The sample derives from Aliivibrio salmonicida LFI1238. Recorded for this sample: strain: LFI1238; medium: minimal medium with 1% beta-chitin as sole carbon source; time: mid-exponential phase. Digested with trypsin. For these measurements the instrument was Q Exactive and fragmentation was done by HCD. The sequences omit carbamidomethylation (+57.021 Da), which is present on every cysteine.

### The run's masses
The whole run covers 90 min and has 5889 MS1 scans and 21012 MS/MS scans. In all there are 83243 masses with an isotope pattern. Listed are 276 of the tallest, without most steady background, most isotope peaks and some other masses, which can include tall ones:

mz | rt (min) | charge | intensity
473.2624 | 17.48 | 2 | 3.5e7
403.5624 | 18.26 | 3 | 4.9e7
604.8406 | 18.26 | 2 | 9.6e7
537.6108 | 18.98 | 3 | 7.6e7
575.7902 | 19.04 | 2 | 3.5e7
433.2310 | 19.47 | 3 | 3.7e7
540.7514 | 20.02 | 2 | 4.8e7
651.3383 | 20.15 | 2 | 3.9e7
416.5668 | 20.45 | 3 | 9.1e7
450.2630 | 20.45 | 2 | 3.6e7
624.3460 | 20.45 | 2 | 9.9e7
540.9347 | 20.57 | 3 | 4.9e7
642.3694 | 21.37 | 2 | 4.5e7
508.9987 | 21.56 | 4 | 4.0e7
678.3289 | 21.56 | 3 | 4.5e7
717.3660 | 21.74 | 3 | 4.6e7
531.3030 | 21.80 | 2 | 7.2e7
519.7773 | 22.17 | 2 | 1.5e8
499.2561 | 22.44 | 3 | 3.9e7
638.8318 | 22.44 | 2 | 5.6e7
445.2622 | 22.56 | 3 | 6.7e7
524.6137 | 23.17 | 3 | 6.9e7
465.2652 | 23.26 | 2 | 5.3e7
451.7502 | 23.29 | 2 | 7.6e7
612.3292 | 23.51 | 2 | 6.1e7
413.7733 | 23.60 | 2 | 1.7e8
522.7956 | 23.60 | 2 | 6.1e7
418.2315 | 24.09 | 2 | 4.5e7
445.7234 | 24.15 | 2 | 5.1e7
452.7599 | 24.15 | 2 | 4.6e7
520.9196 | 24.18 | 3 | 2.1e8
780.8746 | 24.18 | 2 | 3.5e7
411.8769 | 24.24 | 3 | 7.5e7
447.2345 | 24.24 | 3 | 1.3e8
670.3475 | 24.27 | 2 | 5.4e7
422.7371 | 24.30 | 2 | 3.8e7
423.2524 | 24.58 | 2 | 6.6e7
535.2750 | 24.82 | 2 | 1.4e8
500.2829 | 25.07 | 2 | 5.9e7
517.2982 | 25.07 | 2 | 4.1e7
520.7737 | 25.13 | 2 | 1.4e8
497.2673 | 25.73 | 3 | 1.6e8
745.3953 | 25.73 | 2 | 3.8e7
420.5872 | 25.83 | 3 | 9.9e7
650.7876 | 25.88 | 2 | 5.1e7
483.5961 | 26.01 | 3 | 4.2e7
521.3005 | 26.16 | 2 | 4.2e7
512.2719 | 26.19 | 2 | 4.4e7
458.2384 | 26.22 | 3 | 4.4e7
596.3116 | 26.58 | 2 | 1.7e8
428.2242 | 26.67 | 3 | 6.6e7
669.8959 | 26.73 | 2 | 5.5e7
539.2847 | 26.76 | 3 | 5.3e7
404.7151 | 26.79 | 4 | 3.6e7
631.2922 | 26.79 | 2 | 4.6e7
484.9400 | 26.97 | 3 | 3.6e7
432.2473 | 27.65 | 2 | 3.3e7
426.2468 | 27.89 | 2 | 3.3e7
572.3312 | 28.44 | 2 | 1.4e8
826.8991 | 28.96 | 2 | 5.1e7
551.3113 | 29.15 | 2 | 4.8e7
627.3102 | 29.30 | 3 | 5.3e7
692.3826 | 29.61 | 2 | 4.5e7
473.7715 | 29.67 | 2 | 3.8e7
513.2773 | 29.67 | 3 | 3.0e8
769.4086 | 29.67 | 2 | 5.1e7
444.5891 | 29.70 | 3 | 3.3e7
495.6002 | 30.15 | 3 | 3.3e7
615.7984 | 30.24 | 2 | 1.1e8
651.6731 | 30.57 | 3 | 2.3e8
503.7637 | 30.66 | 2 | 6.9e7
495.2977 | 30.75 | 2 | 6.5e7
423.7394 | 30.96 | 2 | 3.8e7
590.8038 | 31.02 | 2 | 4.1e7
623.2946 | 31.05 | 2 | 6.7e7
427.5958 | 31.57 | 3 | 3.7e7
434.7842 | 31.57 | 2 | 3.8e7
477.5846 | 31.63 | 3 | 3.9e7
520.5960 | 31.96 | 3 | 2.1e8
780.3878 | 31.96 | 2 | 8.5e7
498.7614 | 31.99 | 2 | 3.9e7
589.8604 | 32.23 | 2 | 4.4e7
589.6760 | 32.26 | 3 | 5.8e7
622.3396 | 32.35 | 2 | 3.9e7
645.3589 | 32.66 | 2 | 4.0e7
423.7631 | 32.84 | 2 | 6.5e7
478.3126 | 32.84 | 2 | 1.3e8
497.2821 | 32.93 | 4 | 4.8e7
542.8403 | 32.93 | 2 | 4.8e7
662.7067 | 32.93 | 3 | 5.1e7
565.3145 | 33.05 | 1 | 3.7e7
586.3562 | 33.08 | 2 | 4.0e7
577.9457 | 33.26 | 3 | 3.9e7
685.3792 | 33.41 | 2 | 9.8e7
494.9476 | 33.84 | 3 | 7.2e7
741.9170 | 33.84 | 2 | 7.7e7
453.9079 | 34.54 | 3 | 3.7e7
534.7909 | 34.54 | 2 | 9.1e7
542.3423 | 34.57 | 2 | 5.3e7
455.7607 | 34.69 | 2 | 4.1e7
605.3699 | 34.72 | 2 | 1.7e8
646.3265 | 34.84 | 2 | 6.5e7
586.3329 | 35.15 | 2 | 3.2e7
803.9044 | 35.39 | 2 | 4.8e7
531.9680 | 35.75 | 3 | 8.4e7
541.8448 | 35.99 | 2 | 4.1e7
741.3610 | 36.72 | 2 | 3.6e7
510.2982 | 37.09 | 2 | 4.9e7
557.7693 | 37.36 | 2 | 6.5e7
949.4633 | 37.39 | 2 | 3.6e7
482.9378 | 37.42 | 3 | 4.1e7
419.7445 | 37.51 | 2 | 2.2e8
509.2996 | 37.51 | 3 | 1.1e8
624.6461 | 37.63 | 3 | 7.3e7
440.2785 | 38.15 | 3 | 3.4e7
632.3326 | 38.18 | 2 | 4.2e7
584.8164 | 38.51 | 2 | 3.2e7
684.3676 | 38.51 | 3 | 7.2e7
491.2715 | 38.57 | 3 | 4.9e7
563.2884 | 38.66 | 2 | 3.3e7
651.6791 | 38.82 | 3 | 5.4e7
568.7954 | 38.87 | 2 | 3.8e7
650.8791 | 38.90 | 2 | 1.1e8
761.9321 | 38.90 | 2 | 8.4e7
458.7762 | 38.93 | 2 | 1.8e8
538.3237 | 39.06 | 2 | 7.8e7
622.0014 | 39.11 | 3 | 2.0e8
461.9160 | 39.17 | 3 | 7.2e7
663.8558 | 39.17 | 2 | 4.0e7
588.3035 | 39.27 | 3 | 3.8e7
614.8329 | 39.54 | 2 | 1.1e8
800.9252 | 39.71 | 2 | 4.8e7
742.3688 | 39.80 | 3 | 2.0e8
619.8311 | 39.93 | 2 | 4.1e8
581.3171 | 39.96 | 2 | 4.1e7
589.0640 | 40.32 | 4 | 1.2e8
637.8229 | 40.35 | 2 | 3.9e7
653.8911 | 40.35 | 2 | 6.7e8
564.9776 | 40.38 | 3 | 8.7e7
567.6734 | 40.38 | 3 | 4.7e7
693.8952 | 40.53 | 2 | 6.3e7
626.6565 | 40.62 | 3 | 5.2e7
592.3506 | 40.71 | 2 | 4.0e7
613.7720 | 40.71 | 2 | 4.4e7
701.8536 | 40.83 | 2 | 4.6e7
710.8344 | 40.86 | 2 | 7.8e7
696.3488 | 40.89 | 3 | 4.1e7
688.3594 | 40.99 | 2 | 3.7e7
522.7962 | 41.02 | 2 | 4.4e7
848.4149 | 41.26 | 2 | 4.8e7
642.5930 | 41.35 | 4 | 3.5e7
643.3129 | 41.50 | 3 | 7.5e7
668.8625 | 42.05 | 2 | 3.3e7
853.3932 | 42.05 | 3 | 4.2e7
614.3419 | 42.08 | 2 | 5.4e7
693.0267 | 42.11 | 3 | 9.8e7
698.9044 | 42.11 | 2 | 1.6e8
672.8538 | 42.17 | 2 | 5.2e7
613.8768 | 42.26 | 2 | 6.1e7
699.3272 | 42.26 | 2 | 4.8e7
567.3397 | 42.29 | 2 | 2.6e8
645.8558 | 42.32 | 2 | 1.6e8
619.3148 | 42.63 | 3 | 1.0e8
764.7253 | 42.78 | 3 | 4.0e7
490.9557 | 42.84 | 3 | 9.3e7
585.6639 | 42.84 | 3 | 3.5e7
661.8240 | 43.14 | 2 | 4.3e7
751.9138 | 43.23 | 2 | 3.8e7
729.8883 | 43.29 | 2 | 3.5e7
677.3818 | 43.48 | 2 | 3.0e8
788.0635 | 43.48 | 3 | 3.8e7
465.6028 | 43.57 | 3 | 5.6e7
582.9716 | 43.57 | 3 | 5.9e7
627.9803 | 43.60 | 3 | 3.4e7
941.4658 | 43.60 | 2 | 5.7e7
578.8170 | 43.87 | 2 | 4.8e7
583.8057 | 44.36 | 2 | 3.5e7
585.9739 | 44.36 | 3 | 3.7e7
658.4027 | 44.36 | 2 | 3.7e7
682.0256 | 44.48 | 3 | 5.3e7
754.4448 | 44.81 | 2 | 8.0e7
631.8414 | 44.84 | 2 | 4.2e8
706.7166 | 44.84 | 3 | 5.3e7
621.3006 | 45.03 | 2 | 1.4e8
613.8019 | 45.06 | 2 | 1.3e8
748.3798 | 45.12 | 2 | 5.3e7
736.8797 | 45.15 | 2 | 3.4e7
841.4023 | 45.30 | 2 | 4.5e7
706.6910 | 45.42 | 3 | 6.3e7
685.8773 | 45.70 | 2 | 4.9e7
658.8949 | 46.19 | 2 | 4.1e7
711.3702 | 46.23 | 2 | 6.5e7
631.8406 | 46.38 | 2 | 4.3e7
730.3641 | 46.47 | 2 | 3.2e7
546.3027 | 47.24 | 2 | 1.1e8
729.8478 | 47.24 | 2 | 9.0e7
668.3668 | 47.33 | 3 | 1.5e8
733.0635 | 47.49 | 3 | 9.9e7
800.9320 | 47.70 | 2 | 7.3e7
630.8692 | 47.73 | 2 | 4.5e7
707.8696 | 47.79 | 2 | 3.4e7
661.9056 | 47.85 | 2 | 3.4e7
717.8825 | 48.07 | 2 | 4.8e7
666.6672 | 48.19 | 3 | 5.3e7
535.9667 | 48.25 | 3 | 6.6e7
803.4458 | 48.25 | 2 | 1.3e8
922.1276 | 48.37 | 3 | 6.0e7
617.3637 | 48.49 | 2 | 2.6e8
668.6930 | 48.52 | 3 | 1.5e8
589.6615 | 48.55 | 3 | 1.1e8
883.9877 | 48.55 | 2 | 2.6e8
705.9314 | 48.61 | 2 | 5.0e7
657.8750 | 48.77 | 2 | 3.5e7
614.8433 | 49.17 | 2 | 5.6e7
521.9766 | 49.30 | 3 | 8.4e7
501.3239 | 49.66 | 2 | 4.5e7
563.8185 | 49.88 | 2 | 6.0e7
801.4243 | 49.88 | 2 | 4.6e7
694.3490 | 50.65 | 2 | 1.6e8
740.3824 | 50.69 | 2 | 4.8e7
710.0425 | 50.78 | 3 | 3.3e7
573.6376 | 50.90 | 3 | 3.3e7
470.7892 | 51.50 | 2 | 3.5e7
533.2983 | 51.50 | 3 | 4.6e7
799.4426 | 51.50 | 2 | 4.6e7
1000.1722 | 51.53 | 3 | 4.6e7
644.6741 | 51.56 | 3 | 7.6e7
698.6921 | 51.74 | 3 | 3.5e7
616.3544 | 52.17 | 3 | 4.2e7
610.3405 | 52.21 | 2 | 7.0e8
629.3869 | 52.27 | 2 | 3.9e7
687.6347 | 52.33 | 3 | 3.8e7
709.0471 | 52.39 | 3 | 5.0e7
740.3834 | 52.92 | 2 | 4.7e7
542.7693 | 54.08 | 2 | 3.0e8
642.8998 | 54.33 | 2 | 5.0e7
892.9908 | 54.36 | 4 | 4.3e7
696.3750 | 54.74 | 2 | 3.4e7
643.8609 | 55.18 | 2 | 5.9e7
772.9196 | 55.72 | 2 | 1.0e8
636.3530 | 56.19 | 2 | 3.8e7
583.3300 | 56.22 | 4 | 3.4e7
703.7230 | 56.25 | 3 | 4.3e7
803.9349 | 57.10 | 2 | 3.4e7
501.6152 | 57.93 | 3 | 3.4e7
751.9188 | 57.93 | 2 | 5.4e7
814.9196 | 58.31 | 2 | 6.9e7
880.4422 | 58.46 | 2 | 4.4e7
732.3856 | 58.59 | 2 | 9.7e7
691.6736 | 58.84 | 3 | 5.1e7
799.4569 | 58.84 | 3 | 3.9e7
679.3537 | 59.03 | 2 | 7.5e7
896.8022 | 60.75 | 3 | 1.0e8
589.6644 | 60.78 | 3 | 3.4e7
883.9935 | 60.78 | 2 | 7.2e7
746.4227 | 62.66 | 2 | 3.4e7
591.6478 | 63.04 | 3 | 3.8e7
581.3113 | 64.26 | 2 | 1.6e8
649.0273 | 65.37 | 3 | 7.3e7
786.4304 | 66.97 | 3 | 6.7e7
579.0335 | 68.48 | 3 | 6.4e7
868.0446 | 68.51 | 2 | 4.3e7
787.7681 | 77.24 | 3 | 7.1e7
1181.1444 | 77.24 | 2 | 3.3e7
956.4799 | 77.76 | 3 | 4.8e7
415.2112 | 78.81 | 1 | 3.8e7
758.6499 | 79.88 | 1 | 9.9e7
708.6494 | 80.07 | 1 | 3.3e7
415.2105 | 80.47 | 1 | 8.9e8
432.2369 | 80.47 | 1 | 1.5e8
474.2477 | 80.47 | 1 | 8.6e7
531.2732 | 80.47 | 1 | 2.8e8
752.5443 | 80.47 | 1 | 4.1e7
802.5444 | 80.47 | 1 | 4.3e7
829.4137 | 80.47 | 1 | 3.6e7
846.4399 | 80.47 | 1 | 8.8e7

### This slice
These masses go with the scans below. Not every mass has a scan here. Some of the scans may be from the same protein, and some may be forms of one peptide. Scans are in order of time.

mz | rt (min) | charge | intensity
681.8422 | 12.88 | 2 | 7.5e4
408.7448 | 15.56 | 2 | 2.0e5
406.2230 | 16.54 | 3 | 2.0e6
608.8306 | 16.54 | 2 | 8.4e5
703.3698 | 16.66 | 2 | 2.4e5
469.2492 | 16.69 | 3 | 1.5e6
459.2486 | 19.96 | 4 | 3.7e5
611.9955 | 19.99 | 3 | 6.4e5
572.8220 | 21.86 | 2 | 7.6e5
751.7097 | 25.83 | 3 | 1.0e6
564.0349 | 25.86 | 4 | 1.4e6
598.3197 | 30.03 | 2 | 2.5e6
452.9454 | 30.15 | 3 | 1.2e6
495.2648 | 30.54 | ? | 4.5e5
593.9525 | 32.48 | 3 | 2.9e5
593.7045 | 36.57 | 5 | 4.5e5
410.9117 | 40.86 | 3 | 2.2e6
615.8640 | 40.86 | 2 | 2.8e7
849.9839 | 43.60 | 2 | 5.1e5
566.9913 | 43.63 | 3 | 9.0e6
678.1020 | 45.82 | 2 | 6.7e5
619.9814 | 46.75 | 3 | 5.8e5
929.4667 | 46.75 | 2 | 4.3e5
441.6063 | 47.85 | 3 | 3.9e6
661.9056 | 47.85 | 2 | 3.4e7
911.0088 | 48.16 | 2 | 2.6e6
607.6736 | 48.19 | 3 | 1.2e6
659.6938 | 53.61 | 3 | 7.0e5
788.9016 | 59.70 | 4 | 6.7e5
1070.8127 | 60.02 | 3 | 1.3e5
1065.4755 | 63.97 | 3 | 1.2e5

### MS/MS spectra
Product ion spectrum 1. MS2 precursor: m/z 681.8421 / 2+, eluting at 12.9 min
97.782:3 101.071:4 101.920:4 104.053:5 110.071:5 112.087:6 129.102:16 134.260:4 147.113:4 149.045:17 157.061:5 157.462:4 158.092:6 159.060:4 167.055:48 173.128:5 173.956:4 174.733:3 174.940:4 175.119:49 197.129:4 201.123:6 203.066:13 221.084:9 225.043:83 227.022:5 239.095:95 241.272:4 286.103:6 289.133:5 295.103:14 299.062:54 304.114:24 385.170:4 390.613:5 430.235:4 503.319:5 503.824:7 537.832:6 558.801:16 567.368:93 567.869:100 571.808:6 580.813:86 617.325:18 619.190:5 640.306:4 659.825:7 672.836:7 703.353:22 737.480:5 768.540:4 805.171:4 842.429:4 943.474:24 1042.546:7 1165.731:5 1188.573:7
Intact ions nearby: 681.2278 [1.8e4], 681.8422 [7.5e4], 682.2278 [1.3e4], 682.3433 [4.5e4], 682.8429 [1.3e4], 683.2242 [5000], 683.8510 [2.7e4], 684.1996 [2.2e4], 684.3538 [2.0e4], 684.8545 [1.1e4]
Top candidate: SDTVTRPTQAMR, very likely
Annotated peaks:
101.071: imm(Q)
104.053: imm(M)
112.087: imm(R-NH3)
158.092: y1-NH3
175.119: y1
203.066: b2
286.103: b3-H2O
289.133: y2-NH3
304.114: b3
385.170: b4-H2O
430.235: y7²⁺
571.808: y10-H2O²⁺
580.813: y10²⁺
672.836: prec-H2O²⁺
703.353: y6
842.429: y7-NH3
943.474: y8-NH3
1042.546: y9-NH3
1188.573: b11

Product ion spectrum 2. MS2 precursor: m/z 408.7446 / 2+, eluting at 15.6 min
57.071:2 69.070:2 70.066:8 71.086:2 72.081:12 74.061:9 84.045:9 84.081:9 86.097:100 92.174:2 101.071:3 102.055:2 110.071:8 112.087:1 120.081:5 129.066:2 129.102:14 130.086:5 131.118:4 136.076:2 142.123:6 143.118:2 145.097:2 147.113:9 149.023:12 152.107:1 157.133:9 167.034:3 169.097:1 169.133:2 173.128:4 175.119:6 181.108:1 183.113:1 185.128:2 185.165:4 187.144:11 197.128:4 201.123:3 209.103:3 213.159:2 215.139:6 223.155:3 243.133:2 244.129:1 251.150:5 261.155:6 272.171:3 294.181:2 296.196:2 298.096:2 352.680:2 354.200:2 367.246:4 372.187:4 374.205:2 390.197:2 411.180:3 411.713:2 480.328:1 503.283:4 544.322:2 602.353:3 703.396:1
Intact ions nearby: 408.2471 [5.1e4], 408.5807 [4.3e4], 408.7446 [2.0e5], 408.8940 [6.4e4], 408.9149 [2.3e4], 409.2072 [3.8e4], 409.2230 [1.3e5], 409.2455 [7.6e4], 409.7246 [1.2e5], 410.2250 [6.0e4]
Top candidate: ITVIENK, near certain
Annotated peaks:
72.081: imm(V)
74.061: imm(T)
84.045: imm(E-H2O)
84.081: imm(K-NH3)
86.097: imm(L/I)
102.055: imm(E)
129.102: y1-H2O
130.086: y1-NH3
147.113: y1
173.128: int(TV-CO)
183.113: int(TV-H2O)
185.165: int(VI-CO)
187.144: a2
197.128: b2-H2O
201.123: int(TV)
213.159: int(VI)
215.139: b2
243.133: int(IE)
244.129: y2-NH3
261.155: y2
296.196: b3-H2O
372.187: y3-H2O
390.197: y3
503.283: y4
602.353: y5
703.396: y6

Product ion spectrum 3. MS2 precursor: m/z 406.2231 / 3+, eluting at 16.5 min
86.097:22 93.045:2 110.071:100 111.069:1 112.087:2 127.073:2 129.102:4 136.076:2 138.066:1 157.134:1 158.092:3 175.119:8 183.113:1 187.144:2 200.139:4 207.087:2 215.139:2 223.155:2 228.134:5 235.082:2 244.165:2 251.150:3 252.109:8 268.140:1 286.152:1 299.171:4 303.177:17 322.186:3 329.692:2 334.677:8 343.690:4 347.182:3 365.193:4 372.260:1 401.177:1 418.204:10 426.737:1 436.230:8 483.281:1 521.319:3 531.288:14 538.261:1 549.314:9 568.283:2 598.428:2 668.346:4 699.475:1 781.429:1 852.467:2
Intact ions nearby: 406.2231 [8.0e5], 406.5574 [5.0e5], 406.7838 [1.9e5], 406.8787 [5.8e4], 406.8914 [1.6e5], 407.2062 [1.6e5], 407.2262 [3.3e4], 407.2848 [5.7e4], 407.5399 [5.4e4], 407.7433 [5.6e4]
Top candidate: HNLALHLDGAR, near certain
Annotated peaks:
86.097: imm(L/I)
110.071: imm(H)
112.087: imm(R-NH3)
158.092: y1-NH3
175.119: y1
200.139: int(NL-CO)
223.155: int(LH-CO)
228.134: int(NL)
235.082: b2-NH3
251.150: int(LH)
252.109: b2
286.152: y3-NH3
299.171: int(NLA)
303.177: y3
322.186: int(ALH)
334.677: y6²⁺
343.690: b6²⁺
347.182: b3-H2O
365.193: b3
401.177: y4-NH3
418.204: y4
426.737: y8²⁺
436.230: b4
483.281: y9²⁺
521.319: a5
531.288: y5
549.314: b5
668.346: y6
781.429: y7
852.467: y8

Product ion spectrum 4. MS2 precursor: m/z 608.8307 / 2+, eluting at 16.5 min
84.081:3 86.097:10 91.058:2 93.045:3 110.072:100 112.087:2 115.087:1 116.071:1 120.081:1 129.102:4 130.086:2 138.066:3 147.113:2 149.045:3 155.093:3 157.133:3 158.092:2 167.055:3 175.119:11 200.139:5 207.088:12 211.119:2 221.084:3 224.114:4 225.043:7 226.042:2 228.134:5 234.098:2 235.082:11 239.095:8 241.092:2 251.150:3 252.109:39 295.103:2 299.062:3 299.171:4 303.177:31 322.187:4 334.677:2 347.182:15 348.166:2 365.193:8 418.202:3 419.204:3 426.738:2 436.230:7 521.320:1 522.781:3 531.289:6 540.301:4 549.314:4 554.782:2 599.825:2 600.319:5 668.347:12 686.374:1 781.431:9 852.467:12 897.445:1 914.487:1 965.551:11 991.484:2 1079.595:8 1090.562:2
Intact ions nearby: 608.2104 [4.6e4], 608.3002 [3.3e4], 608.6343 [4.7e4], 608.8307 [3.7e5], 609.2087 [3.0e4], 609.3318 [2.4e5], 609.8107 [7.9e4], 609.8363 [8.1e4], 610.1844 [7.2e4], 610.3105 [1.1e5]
The same neutral mass as scan 3, at another charge and at about the same time. Shared peaks include scan 3's y3, y4, y5, y6, y6²⁺, y7, y8 and y8²⁺.
Top candidate: HNLALHLDGAR, near certain
Annotated peaks:
86.097: imm(L/I)
110.072: imm(H)
112.087: imm(R-NH3)
158.092: y1-NH3
175.119: y1
200.139: int(NL-CO)
224.114: a2
228.134: int(NL)
234.098: b2-H2O
235.082: b2-NH3
251.150: int(LH)
252.109: b2
299.171: int(NLA)
303.177: y3
322.187: int(ALH)
334.677: y6²⁺
347.182: b3-H2O
348.166: b3-NH3
365.193: b3
418.202: y4
419.204: b4-NH3
426.738: y8²⁺
436.230: b4
521.320: a5
531.289: y5
540.301: y10²⁺
549.314: b5
599.825: prec-H2O²⁺
600.319: prec-NH3²⁺
668.347: y6
686.374: b6
781.431: y7
852.467: y8
914.487: b8
965.551: y9
1079.595: y10

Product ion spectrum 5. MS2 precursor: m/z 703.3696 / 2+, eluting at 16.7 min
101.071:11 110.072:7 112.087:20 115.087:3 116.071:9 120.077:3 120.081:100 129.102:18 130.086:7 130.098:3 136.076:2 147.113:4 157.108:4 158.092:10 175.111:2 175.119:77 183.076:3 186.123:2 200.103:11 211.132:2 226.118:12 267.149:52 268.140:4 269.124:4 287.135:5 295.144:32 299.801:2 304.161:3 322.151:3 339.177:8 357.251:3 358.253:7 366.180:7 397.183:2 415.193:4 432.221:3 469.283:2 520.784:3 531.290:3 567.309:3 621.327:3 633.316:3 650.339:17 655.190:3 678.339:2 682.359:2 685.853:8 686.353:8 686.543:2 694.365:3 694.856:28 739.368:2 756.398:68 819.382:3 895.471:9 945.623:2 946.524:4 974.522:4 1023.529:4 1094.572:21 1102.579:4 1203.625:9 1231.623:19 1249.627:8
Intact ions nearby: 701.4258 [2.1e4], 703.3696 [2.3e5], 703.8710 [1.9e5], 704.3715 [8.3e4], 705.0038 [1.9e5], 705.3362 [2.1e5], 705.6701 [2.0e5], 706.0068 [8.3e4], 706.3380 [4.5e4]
Top candidate: FFAQRPQVQER, near certain
Annotated peaks:
101.071: imm(Q)
112.087: imm(R-NH3)
120.081: imm(F)
157.108: y1-H2O
158.092: y1-NH3
175.119: y1
200.103: int(AQ)
226.118: int(PQ)
267.149: a2
287.135: y2-NH3
295.144: b2
304.161: y2
366.180: b3
415.193: y3-NH3
432.221: y3
520.784: y8²⁺
531.290: y4
621.327: y10-NH3²⁺
633.316: b5-NH3
650.339: b5
694.365: prec-H2O²⁺
694.856: prec-NH3²⁺
739.368: y6-NH3
756.398: y6
895.471: y7-NH3
946.524: a8
974.522: b8
1023.529: y8-NH3
1094.572: y9-NH3
1102.579: b9
1203.625: a10
1231.623: b10

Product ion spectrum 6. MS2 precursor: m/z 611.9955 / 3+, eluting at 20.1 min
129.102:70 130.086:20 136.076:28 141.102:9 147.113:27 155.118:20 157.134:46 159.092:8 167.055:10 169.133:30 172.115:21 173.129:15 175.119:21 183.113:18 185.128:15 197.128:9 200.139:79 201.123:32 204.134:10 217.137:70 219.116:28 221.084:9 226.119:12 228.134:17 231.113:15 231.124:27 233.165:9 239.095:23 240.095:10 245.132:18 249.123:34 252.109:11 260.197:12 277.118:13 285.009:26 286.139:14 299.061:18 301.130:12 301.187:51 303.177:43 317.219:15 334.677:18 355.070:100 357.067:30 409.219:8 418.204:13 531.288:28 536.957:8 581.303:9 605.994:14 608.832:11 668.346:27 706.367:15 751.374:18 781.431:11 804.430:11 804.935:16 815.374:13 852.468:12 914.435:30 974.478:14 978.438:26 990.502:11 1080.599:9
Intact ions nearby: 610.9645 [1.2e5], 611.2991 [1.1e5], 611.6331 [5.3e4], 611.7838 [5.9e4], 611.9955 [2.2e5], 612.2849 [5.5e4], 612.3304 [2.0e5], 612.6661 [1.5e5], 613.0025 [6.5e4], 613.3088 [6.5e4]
Compared with scan 3, the neutral mass is about 617.32 Da heavier. Recurring here: that scan's y1, y3, y4, y5, y6, y6²⁺, y7 and y8.
Top candidate: EFVNKHNLALHLDGAR, near certain
Annotated peaks:
175.119: y1
249.123: a2
277.118: b2
303.177: y3
334.677: y6²⁺
418.204: y4
531.288: y5
605.994: prec-H2O³⁺
608.832: y11²⁺
668.346: y6
781.431: y7
852.468: y8

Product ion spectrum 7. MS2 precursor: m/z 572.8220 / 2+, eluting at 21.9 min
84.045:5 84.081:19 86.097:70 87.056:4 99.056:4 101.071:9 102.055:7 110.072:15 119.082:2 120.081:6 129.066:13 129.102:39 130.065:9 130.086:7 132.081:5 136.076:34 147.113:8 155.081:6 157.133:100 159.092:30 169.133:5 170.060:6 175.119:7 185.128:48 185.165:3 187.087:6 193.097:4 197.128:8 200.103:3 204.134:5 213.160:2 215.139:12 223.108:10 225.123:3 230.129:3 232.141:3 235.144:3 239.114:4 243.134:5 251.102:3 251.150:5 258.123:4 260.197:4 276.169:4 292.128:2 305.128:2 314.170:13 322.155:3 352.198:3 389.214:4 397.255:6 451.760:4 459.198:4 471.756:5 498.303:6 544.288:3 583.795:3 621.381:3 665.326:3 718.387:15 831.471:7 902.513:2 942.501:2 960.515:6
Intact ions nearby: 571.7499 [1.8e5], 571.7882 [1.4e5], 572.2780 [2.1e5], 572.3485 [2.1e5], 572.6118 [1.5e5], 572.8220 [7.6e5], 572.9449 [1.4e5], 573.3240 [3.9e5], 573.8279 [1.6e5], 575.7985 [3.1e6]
Top candidate: AIELGYTHLK, near certain
Annotated peaks:
84.045: imm(E-H2O)
84.081: imm(K-NH3)
86.097: imm(L/I)
102.055: imm(E)
110.072: imm(H)
129.102: y1-H2O
130.086: y1-NH3
136.076: imm(Y)
147.113: y1
157.133: a2
185.128: b2
215.139: int(IE-CO)
225.123: int(IE-H2O)
239.114: int(TH)
243.134: int(IE)
251.150: int(HL)
260.197: y2
314.170: b3
352.198: int(THL)
397.255: y3
459.198: int(GYTH)
471.756: y8-H2O²⁺
498.303: y4
718.387: y6
831.471: y7
942.501: y8-H2O
960.515: y8

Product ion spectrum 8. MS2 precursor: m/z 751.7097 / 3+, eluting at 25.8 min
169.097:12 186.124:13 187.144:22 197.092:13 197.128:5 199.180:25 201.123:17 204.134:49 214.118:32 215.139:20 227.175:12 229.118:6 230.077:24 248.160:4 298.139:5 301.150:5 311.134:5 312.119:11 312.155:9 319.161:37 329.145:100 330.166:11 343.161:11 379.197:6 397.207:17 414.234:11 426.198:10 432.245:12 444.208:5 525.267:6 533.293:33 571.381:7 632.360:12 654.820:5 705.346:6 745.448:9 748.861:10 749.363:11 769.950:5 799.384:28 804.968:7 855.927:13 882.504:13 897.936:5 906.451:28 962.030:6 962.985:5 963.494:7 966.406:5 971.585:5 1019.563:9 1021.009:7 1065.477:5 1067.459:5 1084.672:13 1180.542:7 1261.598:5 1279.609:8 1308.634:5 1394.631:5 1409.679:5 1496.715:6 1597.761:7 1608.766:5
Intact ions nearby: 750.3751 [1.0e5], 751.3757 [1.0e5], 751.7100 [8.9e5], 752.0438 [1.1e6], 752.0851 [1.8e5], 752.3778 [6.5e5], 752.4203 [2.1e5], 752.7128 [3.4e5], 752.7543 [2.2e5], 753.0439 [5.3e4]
Top candidate: VNDITLTSTCEHHLVTIDGK, near certain
Annotated peaks:
186.124: a2
187.144: int(IT-CO)
197.092: b2-NH3
197.128: int(IT-H2O)
201.123: int(VT)
204.134: y2
214.118: b2
215.139: int(IT)
229.118: int(DI)
230.077: int(ND)
301.150: a3
311.134: b3-H2O
312.119: b3-NH3
312.155: int(DIT-H2O)
319.161: y3
329.145: b3
330.166: int(DIT)
343.161: int(NDI)
414.234: y4-H2O
432.245: y4
444.208: int(NDIT)
525.267: b5-H2O
533.293: y5
632.360: y6
654.820: y11²⁺
705.346: y12²⁺
745.448: y7
748.861: y13²⁺
749.363: y13²⁺ 13C
799.384: y14²⁺
855.927: y15²⁺
882.504: y8
897.936: y16-NH3²⁺
906.451: y16²⁺
962.985: y17²⁺
963.494: y17²⁺ 13C
1019.563: y9
1308.634: y11
1409.679: y12
1496.715: y13
1597.761: y14

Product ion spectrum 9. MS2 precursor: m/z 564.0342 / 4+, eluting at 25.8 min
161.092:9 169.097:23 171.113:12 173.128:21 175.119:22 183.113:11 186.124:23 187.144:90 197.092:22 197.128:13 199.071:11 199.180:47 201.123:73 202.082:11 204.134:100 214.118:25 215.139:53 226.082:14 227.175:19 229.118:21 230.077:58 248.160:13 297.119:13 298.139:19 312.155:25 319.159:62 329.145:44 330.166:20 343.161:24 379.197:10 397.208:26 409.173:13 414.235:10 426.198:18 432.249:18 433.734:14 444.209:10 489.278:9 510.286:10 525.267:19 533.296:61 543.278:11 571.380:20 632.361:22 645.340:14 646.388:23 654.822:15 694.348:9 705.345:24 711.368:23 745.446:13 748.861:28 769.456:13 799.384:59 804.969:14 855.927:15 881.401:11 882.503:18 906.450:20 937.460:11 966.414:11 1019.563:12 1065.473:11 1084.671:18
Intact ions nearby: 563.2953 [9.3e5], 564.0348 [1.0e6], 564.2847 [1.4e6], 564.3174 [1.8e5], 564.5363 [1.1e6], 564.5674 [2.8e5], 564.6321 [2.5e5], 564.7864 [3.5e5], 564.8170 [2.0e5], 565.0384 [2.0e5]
The same neutral mass as scan 8, at another charge and at about the same time. Recurring here: scan 8's y8, y9, y11²⁺, y12²⁺, y13²⁺, y14²⁺, y15²⁺ and y16²⁺.
Top candidate: VNDITLTSTCEHHLVTIDGK, near certain
Annotated peaks:
173.128: int(VT-CO)
183.113: int(VT-H2O)
186.124: a2
187.144: int(IT-CO)
197.092: b2-NH3
197.128: int(IT-H2O)
201.123: int(VT)
202.082: int(ND-CO)
204.134: y2
214.118: b2
215.139: int(IT)
229.118: int(DI)
230.077: int(ND)
312.155: int(DIT-H2O)
319.159: y3
329.145: b3
330.166: int(DIT)
343.161: int(NDI)
414.235: y4-H2O
432.249: y4
444.209: int(NDIT)
510.286: y9²⁺
525.267: b5-H2O
533.296: y5
543.278: b5
632.361: y6
654.822: y11²⁺
705.345: y12²⁺
745.446: y7
748.861: y13²⁺
799.384: y14²⁺
855.927: y15²⁺
882.503: y8
906.450: y16²⁺
1019.563: y9

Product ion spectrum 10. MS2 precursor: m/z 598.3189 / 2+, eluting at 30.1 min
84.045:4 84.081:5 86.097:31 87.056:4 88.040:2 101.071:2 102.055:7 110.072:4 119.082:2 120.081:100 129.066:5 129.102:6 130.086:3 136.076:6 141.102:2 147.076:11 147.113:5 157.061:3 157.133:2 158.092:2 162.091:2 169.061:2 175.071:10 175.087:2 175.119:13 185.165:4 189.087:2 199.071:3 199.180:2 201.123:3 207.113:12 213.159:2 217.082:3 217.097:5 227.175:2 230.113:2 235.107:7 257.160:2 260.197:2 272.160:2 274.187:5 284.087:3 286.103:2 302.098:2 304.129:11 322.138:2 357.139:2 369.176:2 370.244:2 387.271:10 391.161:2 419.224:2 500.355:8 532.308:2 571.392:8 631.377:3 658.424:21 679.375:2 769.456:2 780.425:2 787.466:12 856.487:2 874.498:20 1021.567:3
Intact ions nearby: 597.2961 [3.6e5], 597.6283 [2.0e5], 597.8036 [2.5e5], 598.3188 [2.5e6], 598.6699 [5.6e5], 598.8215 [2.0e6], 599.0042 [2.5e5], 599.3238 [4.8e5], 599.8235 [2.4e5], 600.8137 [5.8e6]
Top candidate: SSFSESAILVR, near certain
Annotated peaks:
84.045: imm(E-H2O)
86.097: imm(L/I)
102.055: imm(E)
120.081: imm(F)
147.076: a2
157.061: b2-H2O
158.092: y1-NH3
175.071: b2
175.119: y1
185.165: int(LV-CO)
189.087: int(SE-CO)
199.071: int(SE-H2O)
199.180: int(IL-CO)
207.113: int(SF-CO)
213.159: int(LV)
217.082: int(SE)
217.097: int(SF-H2O)
227.175: int(IL)
235.107: int(SF)
257.160: y2-NH3
272.160: int(SAI)
274.187: y2
304.129: b3-H2O
322.138: b3
370.244: y3-NH3
387.271: y3
391.161: b4-H2O
500.355: y4
571.392: y5
658.424: y6
769.456: y7-H2O
787.466: y7
856.487: y8-H2O
874.498: y8
1021.567: y9

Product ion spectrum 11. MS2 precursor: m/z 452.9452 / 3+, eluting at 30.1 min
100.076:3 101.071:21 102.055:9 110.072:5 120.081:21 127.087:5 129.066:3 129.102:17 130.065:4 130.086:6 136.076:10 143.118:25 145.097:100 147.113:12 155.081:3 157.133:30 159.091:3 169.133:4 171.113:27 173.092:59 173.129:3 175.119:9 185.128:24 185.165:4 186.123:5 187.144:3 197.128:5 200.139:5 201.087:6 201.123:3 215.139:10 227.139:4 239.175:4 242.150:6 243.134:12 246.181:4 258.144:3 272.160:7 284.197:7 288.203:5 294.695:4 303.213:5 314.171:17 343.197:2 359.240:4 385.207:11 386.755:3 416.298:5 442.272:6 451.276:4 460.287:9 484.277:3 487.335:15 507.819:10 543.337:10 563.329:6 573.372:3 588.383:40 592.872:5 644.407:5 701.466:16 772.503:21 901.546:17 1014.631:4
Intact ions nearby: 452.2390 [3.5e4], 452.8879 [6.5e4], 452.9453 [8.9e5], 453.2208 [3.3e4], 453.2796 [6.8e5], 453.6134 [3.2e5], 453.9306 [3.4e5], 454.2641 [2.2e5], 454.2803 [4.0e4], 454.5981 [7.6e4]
Top candidate: TAVALEAITAIRK, near certain
Annotated peaks:
102.055: imm(E)
129.102: y1-H2O
130.086: y1-NH3
143.118: int(AV-CO)
145.097: a2
147.113: y1
155.081: b2-H2O
157.133: int(AL-CO)
171.113: int(AV)
173.092: b2
185.128: int(AL)
187.144: int(IT-CO)
197.128: int(IT-H2O)
200.139: y3-NH3²⁺
201.087: int(EA)
215.139: int(IT)
242.150: int(AVA)
243.134: int(LE)
272.160: b3
284.197: int(VAL)
294.695: y5²⁺
303.213: y2
314.171: int(ALE)
343.197: b4
385.207: int(ALEA)
386.755: y7²⁺
416.298: y3
442.272: y8-H2O²⁺
451.276: y8²⁺
487.335: y4
507.819: y9²⁺
543.337: y10²⁺
588.383: y5
592.872: y11²⁺
701.466: y6
772.503: y7
901.546: y8
1014.631: y9

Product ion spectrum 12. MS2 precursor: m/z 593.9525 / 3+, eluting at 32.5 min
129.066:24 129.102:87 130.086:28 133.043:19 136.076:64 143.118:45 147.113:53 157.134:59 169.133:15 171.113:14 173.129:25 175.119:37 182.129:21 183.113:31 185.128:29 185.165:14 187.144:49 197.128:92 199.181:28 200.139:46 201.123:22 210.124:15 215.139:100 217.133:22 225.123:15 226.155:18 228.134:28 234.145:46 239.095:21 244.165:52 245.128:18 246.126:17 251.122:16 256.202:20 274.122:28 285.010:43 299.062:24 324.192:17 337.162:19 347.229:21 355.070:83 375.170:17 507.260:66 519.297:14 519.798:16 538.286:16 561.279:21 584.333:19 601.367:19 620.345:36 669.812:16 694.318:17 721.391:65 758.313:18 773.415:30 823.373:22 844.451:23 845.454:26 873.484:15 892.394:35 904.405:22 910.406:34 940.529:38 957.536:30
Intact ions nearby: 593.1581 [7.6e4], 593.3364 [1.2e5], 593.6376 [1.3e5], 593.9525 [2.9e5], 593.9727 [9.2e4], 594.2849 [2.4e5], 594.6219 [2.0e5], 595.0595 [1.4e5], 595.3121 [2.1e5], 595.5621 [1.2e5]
Top candidate: EIAQHFDSMTICLSK, near certain
Annotated peaks:
129.102: y1-H2O
130.086: y1-NH3
133.043: imm(C(cam))
147.113: y1
215.139: a2
225.123: b2-H2O
234.145: y2
245.128: y4-H2O²⁺
337.162: int(AQH)
347.229: y3
375.170: int(TIC)
507.260: y4
561.279: b5-H2O
620.345: y5
669.812: y11²⁺
721.391: y6
823.373: b7-H2O
910.406: b8-H2O
Probable co-eluting peptide: QVLAGDIEALR (2+, m/z 592.84): y1 175.119, b2 228.134, y5 601.367, y7 773.415, y8 844.451, y9 957.536

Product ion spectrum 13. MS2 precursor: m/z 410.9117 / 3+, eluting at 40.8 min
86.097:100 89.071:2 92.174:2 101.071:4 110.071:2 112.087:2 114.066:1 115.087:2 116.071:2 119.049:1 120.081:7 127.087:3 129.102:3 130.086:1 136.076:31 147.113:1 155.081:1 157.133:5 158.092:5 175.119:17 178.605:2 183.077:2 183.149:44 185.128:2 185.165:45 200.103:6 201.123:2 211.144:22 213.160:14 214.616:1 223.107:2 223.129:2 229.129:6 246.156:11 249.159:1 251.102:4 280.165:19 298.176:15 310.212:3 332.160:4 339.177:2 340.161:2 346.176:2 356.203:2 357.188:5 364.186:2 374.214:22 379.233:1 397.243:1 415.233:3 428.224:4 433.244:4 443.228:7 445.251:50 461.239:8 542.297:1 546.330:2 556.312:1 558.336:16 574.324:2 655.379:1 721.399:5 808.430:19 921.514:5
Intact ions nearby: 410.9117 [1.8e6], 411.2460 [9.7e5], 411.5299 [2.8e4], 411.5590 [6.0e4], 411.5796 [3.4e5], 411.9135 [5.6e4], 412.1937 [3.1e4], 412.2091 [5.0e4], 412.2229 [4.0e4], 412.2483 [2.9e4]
Top candidate: VLPLSYLAQAR, near certain
Annotated peaks:
86.097: imm(L/I)
101.071: imm(Q)
112.087: imm(R-NH3)
136.076: imm(Y)
157.133: int(LA-CO)
158.092: y1-NH3
175.119: y1
183.149: int(LP-CO)
185.128: int(LA)
185.165: a2
200.103: int(AQ)
201.123: int(LS)
211.144: int(LP)
213.160: b2
214.616: y4-NH3²⁺
223.107: int(SY-CO)
223.129: y4²⁺
229.129: y2-NH3
246.156: y2
251.102: int(SY)
280.165: int(PLS-H2O)
298.176: int(PLS)
310.212: b3
346.176: int(LSY-H2O)
356.203: y3-H2O
357.188: y3-NH3
364.186: int(LSY)
374.214: y3
428.224: y4-NH3
445.251: y4
461.239: int(PLSY)
558.336: y5
574.324: int(PLSYL)
655.379: b6-H2O
721.399: y6
808.430: y7
921.514: y8

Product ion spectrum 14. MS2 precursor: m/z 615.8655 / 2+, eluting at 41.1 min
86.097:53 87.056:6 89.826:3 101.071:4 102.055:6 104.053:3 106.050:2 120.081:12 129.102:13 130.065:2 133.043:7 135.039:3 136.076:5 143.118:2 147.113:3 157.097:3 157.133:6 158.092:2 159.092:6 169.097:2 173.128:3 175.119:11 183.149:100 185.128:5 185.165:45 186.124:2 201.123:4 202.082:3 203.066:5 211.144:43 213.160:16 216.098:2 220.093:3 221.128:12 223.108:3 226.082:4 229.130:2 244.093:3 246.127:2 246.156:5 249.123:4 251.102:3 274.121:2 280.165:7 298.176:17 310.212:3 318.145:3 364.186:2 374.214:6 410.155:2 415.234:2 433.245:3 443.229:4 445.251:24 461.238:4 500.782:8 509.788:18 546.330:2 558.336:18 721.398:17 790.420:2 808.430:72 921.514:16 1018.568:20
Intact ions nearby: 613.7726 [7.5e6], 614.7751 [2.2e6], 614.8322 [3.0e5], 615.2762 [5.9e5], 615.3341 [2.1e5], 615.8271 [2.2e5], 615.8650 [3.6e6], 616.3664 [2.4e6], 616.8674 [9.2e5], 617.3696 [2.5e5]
Same neutral mass as scan 13, at another charge and at about the same time. The peaks in common include that scan's y1, y2, y3, y4, y5, y6, y7 and y8.
Top candidate: VLPLSYLAQAR, near certain
Annotated peaks:
86.097: imm(L/I)
101.071: imm(Q)
136.076: imm(Y)
157.133: int(LA-CO)
158.092: y1-NH3
173.128: int(LS-CO)
175.119: y1
183.149: int(LP-CO)
185.128: int(LA)
185.165: a2
201.123: int(LS)
211.144: int(LP)
213.160: b2
223.108: int(SY-CO)
229.130: y2-NH3
246.156: y2
251.102: int(SY)
280.165: int(PLS-H2O)
298.176: int(PLS)
310.212: b3
364.186: int(LSY)
374.214: y3
445.251: y4
461.238: int(PLSY)
500.782: y9-H2O²⁺
509.788: y9²⁺
558.336: y5
721.398: y6
790.420: y7-H2O
808.430: y7
921.514: y8
1018.568: y9

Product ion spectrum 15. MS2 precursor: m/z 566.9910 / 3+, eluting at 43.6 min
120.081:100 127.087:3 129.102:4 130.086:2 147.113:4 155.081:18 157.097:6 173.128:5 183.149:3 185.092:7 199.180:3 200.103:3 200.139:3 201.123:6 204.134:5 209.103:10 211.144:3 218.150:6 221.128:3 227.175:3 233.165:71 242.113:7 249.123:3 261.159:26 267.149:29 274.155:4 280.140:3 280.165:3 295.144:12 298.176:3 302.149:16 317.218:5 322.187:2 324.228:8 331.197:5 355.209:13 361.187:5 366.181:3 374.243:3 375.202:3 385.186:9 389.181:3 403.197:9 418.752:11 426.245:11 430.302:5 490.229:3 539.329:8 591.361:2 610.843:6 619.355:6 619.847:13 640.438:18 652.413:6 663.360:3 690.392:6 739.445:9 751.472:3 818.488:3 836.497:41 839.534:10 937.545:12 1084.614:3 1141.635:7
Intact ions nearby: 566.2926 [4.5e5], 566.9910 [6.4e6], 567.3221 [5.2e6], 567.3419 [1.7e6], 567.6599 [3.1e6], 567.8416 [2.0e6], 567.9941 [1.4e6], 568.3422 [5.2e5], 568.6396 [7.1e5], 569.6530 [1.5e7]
Top candidate: FIISPGFTPSLLAHAK, near certain
Annotated peaks:
120.081: imm(F)
127.087: int(PG-CO)
129.102: y1-H2O
130.086: y1-NH3
147.113: y1
155.081: int(PG)
157.097: int(SP-CO)
185.092: int(SP)
199.180: int(II-CO)
200.139: y2-H2O
201.123: y2-NH3
209.103: int(AH)
218.150: y2
221.128: int(FT-CO)
227.175: int(II)
233.165: a2
242.113: int(SPG)
249.123: int(FT)
261.159: b2
280.140: int(AHA)
280.165: int(ISP-H2O)
298.176: int(ISP)
302.149: int(PGF)
322.187: int(LAH)
355.209: y3
374.243: b3
389.181: int(SPGF)
403.197: int(PGFT)
418.752: y8²⁺
426.245: y4
539.329: y5
610.843: y12-H2O²⁺
619.355: int(PSLLAH)
619.847: y12²⁺
652.413: y6
663.360: y13²⁺
739.445: y7
818.488: y8-H2O
836.497: y8
937.545: y9
1084.614: y10
1141.635: y11
Probable co-eluting peptide: FFAQPILLGK (2+, m/z 567.34): y2 204.134, b2 295.144, y3 317.218, b3 366.181, y4 430.302, y6 640.438, y8 839.534

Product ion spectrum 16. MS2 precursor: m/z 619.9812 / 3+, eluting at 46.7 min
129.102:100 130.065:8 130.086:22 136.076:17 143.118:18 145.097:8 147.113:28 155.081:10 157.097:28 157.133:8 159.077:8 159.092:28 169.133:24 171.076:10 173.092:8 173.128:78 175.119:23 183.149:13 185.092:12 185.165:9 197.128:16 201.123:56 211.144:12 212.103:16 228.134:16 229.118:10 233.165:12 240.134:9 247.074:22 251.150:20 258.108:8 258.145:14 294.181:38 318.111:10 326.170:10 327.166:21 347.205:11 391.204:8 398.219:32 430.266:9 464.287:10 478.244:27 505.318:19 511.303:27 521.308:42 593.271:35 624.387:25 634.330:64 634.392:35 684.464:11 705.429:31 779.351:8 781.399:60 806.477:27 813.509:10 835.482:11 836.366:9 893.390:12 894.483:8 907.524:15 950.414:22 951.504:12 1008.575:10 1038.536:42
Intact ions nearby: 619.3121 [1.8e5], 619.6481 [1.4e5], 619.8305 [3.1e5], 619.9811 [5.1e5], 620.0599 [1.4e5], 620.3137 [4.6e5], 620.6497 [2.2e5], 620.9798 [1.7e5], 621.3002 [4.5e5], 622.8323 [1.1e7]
Top candidate: GVMDATSSTTTTALGGIFK, near certain
Annotated peaks:
129.102: a2
130.086: y1-NH3
147.113: y1
157.097: b2
228.134: int(LGG)
294.181: y2
318.111: int(MDA)
464.287: y4
521.308: y5
634.392: y6
705.429: y7
806.477: y8
907.524: y9
1008.575: y10

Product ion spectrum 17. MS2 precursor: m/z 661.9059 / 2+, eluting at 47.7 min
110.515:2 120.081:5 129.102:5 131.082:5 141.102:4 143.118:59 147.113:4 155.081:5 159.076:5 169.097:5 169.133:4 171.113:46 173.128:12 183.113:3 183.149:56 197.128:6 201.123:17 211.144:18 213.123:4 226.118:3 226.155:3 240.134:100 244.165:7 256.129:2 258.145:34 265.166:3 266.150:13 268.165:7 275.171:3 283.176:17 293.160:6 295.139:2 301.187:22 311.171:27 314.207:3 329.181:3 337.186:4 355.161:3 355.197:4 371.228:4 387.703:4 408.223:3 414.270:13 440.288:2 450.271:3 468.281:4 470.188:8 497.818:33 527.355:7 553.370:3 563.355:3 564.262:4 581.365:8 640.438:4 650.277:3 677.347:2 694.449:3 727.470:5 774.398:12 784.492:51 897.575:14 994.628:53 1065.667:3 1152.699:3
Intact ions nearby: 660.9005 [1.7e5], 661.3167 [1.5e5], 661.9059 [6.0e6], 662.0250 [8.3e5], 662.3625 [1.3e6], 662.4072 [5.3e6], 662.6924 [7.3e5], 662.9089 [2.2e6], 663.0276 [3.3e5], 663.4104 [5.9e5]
Top candidate: GLSAPIGSLLLGPK, near certain
Annotated peaks:
129.102: y1-H2O
131.082: int(SA-CO)
141.102: int(AP-CO)
143.118: a2
147.113: y1
155.081: int(GP)
159.076: int(SA)
169.097: int(AP)
171.113: b2
173.128: int(LS-CO)
183.113: int(LS-H2O)
183.149: int(PI-CO)
201.123: int(LS)
211.144: int(PI)
226.155: y2-H2O
240.134: b3-H2O
244.165: y2
256.129: int(SAP)
258.145: b3
268.165: int(PIG)
283.176: y3-H2O
301.187: y3
311.171: b4-H2O
314.207: int(SLL)
329.181: b4
355.197: int(PIGS)
371.228: int(IGSL)
408.223: b5-H2O
414.270: y4
440.288: y9-H2O²⁺
468.281: int(PIGSL)
497.818: y10²⁺
527.355: y5
581.365: int(PIGSLL)
640.438: y6
727.470: y7
784.492: y8
897.575: y9
994.628: y10
1065.667: y11
1152.699: y12

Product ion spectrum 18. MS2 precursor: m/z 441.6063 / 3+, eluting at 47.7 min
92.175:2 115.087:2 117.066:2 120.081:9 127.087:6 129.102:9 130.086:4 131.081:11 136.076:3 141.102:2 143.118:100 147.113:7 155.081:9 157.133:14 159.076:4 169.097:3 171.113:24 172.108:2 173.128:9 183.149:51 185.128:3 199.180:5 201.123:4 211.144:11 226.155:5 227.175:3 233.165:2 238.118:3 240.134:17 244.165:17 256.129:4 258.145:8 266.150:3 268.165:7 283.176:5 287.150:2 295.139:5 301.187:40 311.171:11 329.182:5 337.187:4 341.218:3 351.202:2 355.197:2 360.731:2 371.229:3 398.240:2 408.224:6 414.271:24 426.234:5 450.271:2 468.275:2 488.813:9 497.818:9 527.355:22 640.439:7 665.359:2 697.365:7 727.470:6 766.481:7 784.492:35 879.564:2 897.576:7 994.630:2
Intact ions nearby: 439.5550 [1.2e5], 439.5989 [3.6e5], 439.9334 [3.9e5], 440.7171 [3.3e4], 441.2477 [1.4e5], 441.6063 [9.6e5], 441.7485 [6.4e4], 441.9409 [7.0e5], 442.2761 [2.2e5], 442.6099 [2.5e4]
Same neutral mass as scan 17, at another charge and at about the same time. Recurring here: that scan's y4, y5, y6, y7, y8, y9, y10 and y10²⁺.
Top candidate: GLSAPIGSLLLGPK, near certain
Annotated peaks:
127.087: int(GP-CO)
129.102: y1-H2O
130.086: y1-NH3
131.081: int(SA-CO)
141.102: int(AP-CO)
143.118: a2
147.113: y1
155.081: int(GP)
159.076: int(SA)
169.097: int(AP)
171.113: b2
173.128: int(LS-CO)
183.149: int(PI-CO)
199.180: int(LL-CO)
201.123: int(LS)
211.144: int(PI)
226.155: y2-H2O
227.175: int(LL)
238.118: int(SAP-H2O)
240.134: b3-H2O
244.165: y2
256.129: int(SAP)
258.145: b3
268.165: int(PIG)
283.176: y3-H2O
301.187: y3
311.171: b4-H2O
329.182: b4
355.197: int(PIGS)
371.229: int(IGSL)
398.240: a5
408.224: b5-H2O
414.271: y4
426.234: b5
488.813: y10-H2O²⁺
497.818: y10²⁺
527.355: y5
640.439: y6
665.359: b8-H2O
727.470: y7
766.481: y8-H2O
784.492: y8
879.564: y9-H2O
897.576: y9
994.630: y10

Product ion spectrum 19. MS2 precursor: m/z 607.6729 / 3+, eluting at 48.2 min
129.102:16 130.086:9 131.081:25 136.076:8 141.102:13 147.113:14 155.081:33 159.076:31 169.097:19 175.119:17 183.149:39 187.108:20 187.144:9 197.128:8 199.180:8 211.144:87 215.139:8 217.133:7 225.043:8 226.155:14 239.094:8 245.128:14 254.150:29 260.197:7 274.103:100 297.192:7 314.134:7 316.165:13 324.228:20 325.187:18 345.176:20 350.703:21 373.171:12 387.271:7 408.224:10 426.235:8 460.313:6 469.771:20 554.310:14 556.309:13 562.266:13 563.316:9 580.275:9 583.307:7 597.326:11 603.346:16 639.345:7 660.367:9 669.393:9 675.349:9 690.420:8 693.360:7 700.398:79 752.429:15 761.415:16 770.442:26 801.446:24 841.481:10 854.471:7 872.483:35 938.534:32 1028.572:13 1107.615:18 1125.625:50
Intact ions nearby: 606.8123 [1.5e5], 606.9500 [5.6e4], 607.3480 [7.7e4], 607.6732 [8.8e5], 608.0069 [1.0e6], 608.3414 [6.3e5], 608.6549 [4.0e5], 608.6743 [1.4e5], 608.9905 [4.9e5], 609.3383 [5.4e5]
Top candidate: SADVPLIPGVATPSEVIR, near certain
Annotated peaks:
131.081: a2
155.081: int(PG)
159.076: b2
175.119: y1
183.149: int(PL-CO)
197.128: int(VP)
211.144: int(PL)
254.150: int(PGV)
274.103: b3
314.134: int(PSE)
324.228: int(PLI)
325.187: int(PGVA)
345.176: a4
350.703: y6²⁺
373.171: b4
387.271: y3
426.235: int(PGVAT)
554.310: y11-H2O²⁺
563.316: y11²⁺
583.307: b6
603.346: y5
700.398: y6
801.446: y7
854.471: y8-H2O
872.483: y8
1028.572: y10
1107.615: y11-H2O
1125.625: y11

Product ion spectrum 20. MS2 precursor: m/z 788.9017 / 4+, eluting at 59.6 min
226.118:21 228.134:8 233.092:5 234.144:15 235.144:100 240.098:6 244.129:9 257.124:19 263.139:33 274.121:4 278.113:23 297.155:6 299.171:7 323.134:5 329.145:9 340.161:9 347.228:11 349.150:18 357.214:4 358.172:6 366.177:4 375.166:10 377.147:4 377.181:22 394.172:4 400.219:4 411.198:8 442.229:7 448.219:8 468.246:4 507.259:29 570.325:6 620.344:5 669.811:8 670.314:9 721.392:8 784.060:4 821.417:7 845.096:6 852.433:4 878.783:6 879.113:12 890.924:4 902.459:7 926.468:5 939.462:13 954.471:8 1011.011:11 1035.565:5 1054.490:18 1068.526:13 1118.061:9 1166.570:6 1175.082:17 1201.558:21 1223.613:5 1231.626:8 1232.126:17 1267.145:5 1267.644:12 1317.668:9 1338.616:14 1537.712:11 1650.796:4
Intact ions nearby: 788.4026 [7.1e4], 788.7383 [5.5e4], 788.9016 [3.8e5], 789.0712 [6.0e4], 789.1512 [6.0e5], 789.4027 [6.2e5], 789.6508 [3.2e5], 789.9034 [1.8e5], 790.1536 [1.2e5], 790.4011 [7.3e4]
Relative to scan 12, the neutral mass is about 1372.74 Da heavier. Recurring here: scan 12's y2, y3, y4, y5, y6 and y11²⁺.
Top candidate: VYNAATALNVDIKEIAQHFDSMTICLSK, near certain
Annotated peaks:
226.118: int(AAT-H2O)
228.134: int(LN)
234.144: y2
235.144: a2
244.129: int(AAT)
257.124: int(NAA)
263.139: b2
274.121: int(IC)
278.113: int(YN)
299.171: int(ALN)
329.145: int(NVD)
347.228: y3
349.150: int(YNA)
357.214: int(DIK)
358.172: int(NAAT)
377.181: b3
400.219: int(TALN)
442.229: int(LNVD)
448.219: b4
507.259: y4
620.344: y5
669.811: y11²⁺
670.314: y11²⁺ 13C
721.392: y6
821.417: y21³⁺
852.433: y7
878.783: y23³⁺
879.113: y23³⁺ 13C
902.459: y24³⁺
939.462: y8
954.471: y16²⁺
1011.011: y17²⁺
1054.490: y9
1068.526: y18²⁺
1118.061: y19²⁺
1166.570: y20-NH3²⁺
1175.082: y20²⁺
1201.558: y10
1231.626: y21²⁺
1232.126: y21²⁺ 13C
1317.668: y23²⁺
1338.616: y11
1537.712: y13
1650.796: y14

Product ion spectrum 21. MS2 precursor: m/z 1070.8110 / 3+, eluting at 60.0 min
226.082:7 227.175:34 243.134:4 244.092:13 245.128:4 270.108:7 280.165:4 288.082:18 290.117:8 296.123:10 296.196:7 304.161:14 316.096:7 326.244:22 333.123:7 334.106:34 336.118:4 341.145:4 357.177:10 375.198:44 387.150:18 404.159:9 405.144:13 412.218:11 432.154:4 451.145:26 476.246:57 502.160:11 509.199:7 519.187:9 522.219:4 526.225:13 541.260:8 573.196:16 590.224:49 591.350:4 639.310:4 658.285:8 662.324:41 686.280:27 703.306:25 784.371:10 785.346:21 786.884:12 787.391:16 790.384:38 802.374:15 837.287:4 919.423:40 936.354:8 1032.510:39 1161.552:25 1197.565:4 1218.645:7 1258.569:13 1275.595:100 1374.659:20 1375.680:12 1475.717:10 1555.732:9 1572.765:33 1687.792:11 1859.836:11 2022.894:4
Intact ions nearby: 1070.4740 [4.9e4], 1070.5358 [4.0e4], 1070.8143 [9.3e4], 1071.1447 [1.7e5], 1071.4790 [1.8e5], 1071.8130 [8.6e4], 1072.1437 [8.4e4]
Top candidate: DAM(ox)ANALVGDDVYGDDPTVNELEQWTAER, near certain
Annotated peaks:
226.082: int(NE-H2O)
243.134: int(EL)
244.092: int(NE)
270.108: b3-CH4SO
288.082: int(GDD)
290.117: int(AM(ox)A)
304.161: y2
316.096: b3-H2O
333.123: int(M(ox)AN)
334.106: b3
336.118: int(YGD)
341.145: b4-CH4SO
357.177: int(NEL)
375.198: y3
387.150: int(VGDD)
404.159: int(AM(ox)AN)
405.144: b4
412.218: int(PTVN)
451.145: int(YGDD)
476.246: y4
502.160: b5-NH3
519.187: b5
526.225: b6-CH4SO
541.260: int(PTVNE)
573.196: b6-NH3
590.224: b6
639.310: b7-CH4SO
662.324: y5
686.280: b7-NH3
703.306: b7
784.371: b8-H2O
785.346: b8-NH3
786.884: y13²⁺
787.391: y13²⁺ 13C
790.384: y6
802.374: b8
919.423: y7
1032.510: y8
1161.552: y9
1258.569: y10-NH3
1275.595: y10
1374.659: y11
1475.717: y12
1555.732: y13-NH3
1572.765: y13
1687.792: y14
1859.836: y16
2022.894: y17

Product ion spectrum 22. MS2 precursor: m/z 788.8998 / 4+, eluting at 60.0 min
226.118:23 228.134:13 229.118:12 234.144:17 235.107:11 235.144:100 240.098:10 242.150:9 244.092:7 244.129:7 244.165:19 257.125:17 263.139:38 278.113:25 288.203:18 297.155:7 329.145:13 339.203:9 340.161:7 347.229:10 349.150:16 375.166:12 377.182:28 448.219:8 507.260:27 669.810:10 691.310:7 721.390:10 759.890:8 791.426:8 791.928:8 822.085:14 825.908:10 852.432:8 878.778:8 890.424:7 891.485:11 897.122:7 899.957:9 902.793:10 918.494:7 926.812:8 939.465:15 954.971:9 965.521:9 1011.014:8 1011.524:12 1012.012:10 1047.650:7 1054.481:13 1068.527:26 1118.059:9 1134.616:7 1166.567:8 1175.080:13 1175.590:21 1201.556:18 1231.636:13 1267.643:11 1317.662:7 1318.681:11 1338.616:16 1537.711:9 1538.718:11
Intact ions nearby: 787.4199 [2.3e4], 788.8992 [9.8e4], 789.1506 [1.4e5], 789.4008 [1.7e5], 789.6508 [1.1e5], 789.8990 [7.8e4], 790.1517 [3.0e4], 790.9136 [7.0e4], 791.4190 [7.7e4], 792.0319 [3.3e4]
Same precursor as scan 20 and at about the same time. The peaks in common include that scan's y11²⁺, y13, y17²⁺, y18²⁺, y19²⁺, y20²⁺, y23²⁺ and y23³⁺.
Top candidate: VYNAATALNVDIKEIAQHFDSMTICLSK, near certain
Annotated peaks:
226.118: int(AAT-H2O)
228.134: int(LN)
229.118: int(DI)
234.144: y2
235.144: a2
244.129: int(AAT)
257.125: int(NAA)
263.139: b2
278.113: int(YN)
329.145: int(NVD)
347.229: y3
349.150: int(YNA)
375.166: int(TIC)
377.182: b3
448.219: b4
507.260: y4
669.810: y11²⁺
721.390: y6
825.908: y14²⁺
852.432: y7
878.778: y23³⁺
890.424: y15²⁺
939.465: y8
1011.014: y17²⁺
1011.524: y17²⁺ 13C
1054.481: y9
1068.527: y18²⁺
1118.059: y19²⁺
1166.567: y20-NH3²⁺
1175.080: y20²⁺
1175.590: y20²⁺ 13C
1201.556: y10
1317.662: y23²⁺
1338.616: y11
1537.711: y13
1538.718: y13 13C

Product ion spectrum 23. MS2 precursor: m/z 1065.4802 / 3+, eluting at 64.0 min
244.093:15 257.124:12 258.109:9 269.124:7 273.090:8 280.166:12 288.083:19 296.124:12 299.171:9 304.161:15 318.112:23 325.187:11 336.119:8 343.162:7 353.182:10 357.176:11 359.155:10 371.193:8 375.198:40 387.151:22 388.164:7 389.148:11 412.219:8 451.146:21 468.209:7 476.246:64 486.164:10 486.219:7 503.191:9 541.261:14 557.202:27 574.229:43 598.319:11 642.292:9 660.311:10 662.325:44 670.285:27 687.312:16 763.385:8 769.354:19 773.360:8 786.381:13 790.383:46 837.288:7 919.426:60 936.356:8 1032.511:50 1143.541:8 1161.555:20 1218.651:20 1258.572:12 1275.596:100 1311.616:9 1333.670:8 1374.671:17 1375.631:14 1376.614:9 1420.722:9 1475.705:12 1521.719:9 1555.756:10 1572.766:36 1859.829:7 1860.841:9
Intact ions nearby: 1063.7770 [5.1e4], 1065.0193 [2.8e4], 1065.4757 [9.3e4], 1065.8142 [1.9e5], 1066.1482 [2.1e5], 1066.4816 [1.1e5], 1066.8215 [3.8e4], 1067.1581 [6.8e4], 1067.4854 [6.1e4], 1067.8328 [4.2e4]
Against scan 21, the neutral mass is about 15.99 Da lighter. Recurring here: that scan's y7, y8, y9, y10, y11, y12, y13 and y16. Moved by the same mass: that scan's b3 to 318.112, b4 to 389.148, b5 to 503.191, b6 to 574.229, b7 to 687.312.
Top candidate: DAMANALVGDDVYGDDPTVNELEQWTAER, near certain
Annotated peaks:
244.093: int(NE)
257.124: int(ANA)
258.109: int(EQ)
288.083: int(GDD)
299.171: int(NAL)
304.161: y2
318.112: b3
336.119: int(YGD)
343.162: int(VNE)
353.182: int(LEQ-H2O)
357.176: int(NEL)
371.193: int(LEQ)
375.198: y3
387.151: int(VGDD)
388.164: int(AMAN)
389.148: b4
412.219: int(PTVN)
451.146: int(YGDD)
476.246: y4
486.164: b5-NH3
486.219: int(NELE)
503.191: b5
541.261: int(PTVNE)
557.202: b6-NH3
574.229: b6
662.325: y5
670.285: b7-NH3
687.312: b7
769.354: b8-NH3
773.360: y6-NH3
786.381: b8
790.383: y6
919.426: y7
1032.511: y8
1143.541: y9-H2O
1161.555: y9
1258.572: y10-NH3
1275.596: y10
1374.671: y11
1475.705: y12
1572.766: y13
1859.829: y16
1860.841: y16 13C

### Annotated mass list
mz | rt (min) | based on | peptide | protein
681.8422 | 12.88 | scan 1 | SDTVTRPTQAMR | gly
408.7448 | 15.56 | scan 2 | ITVIENK | folE
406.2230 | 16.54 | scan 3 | HNLALHLDGAR | gly
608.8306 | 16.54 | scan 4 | HNLALHLDGAR | gly
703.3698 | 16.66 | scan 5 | FFAQRPQVQER | folE
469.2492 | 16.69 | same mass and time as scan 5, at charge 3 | FFAQRPQVQER | folE
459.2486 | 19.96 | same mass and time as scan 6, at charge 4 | EFVNKHNLALHLDGAR | gly
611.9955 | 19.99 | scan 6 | EFVNKHNLALHLDGAR | gly
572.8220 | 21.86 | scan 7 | AIELGYTHLK | eda
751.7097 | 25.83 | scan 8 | VNDITLTSTCEHHLVTIDGK | folE
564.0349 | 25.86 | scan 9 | VNDITLTSTCEHHLVTIDGK | folE
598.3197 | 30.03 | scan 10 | SSFSESAILVR | folE
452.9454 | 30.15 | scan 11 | TAVALEAITAIRK | eda
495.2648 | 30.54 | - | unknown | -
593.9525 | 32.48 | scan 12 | EIAQHFDSMTICLSK | gly
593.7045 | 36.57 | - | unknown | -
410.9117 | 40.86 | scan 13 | VLPLSYLAQAR | gly
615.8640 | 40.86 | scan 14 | VLPLSYLAQAR | gly
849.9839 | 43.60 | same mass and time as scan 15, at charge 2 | FIISPGFTPSLLAHAK | eda
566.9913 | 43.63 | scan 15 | FIISPGFTPSLLAHAK | eda
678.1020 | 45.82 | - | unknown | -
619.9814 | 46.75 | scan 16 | GVMDATSSTTTTALGGIFK | folE
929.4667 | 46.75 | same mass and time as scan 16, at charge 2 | GVMDATSSTTTTALGGIFK | folE
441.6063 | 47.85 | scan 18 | GLSAPIGSLLLGPK | gly
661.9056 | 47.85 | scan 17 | GLSAPIGSLLLGPK | gly
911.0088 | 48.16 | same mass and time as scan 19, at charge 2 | SADVPLIPGVATPSEVIR | eda
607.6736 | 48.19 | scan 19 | SADVPLIPGVATPSEVIR | eda
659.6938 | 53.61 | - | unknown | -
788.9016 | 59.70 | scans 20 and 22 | VYNAATALNVDIKEIAQHFDSMTICLSK | gly
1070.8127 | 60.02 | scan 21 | DAM(ox)ANALVGDDVYGDDPTVNELEQWTAER | gly
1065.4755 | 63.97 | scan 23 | DAMANALVGDDVYGDDPTVNELEQWTAER | gly

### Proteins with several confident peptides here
- Scans 1, 3, 4, 6, 12, 13, 14, 17, 18, 20, 21, 22 and 23: 8 peptides of L-allo-threonine aldolase (gly, B6ERK3). These scans cover residues 39-79 and 176-244 of its 366 residues.
- Scans 2, 5, 8, 9, 10 and 16: 5 peptides of GTP cyclohydrolase 1 (folE, B6EGN8). These scans cover residues 2-12, 85-91, 100-119, 142-152 and 185-203 of its 217 residues.
- Scans 7, 11, 15 and 19: 4 peptides of 2-dehydro-3-deoxy-phosphogluconate aldolase (eda, B6EGS5). These scans cover residues 49-61 and 89-132 of its 211 residues.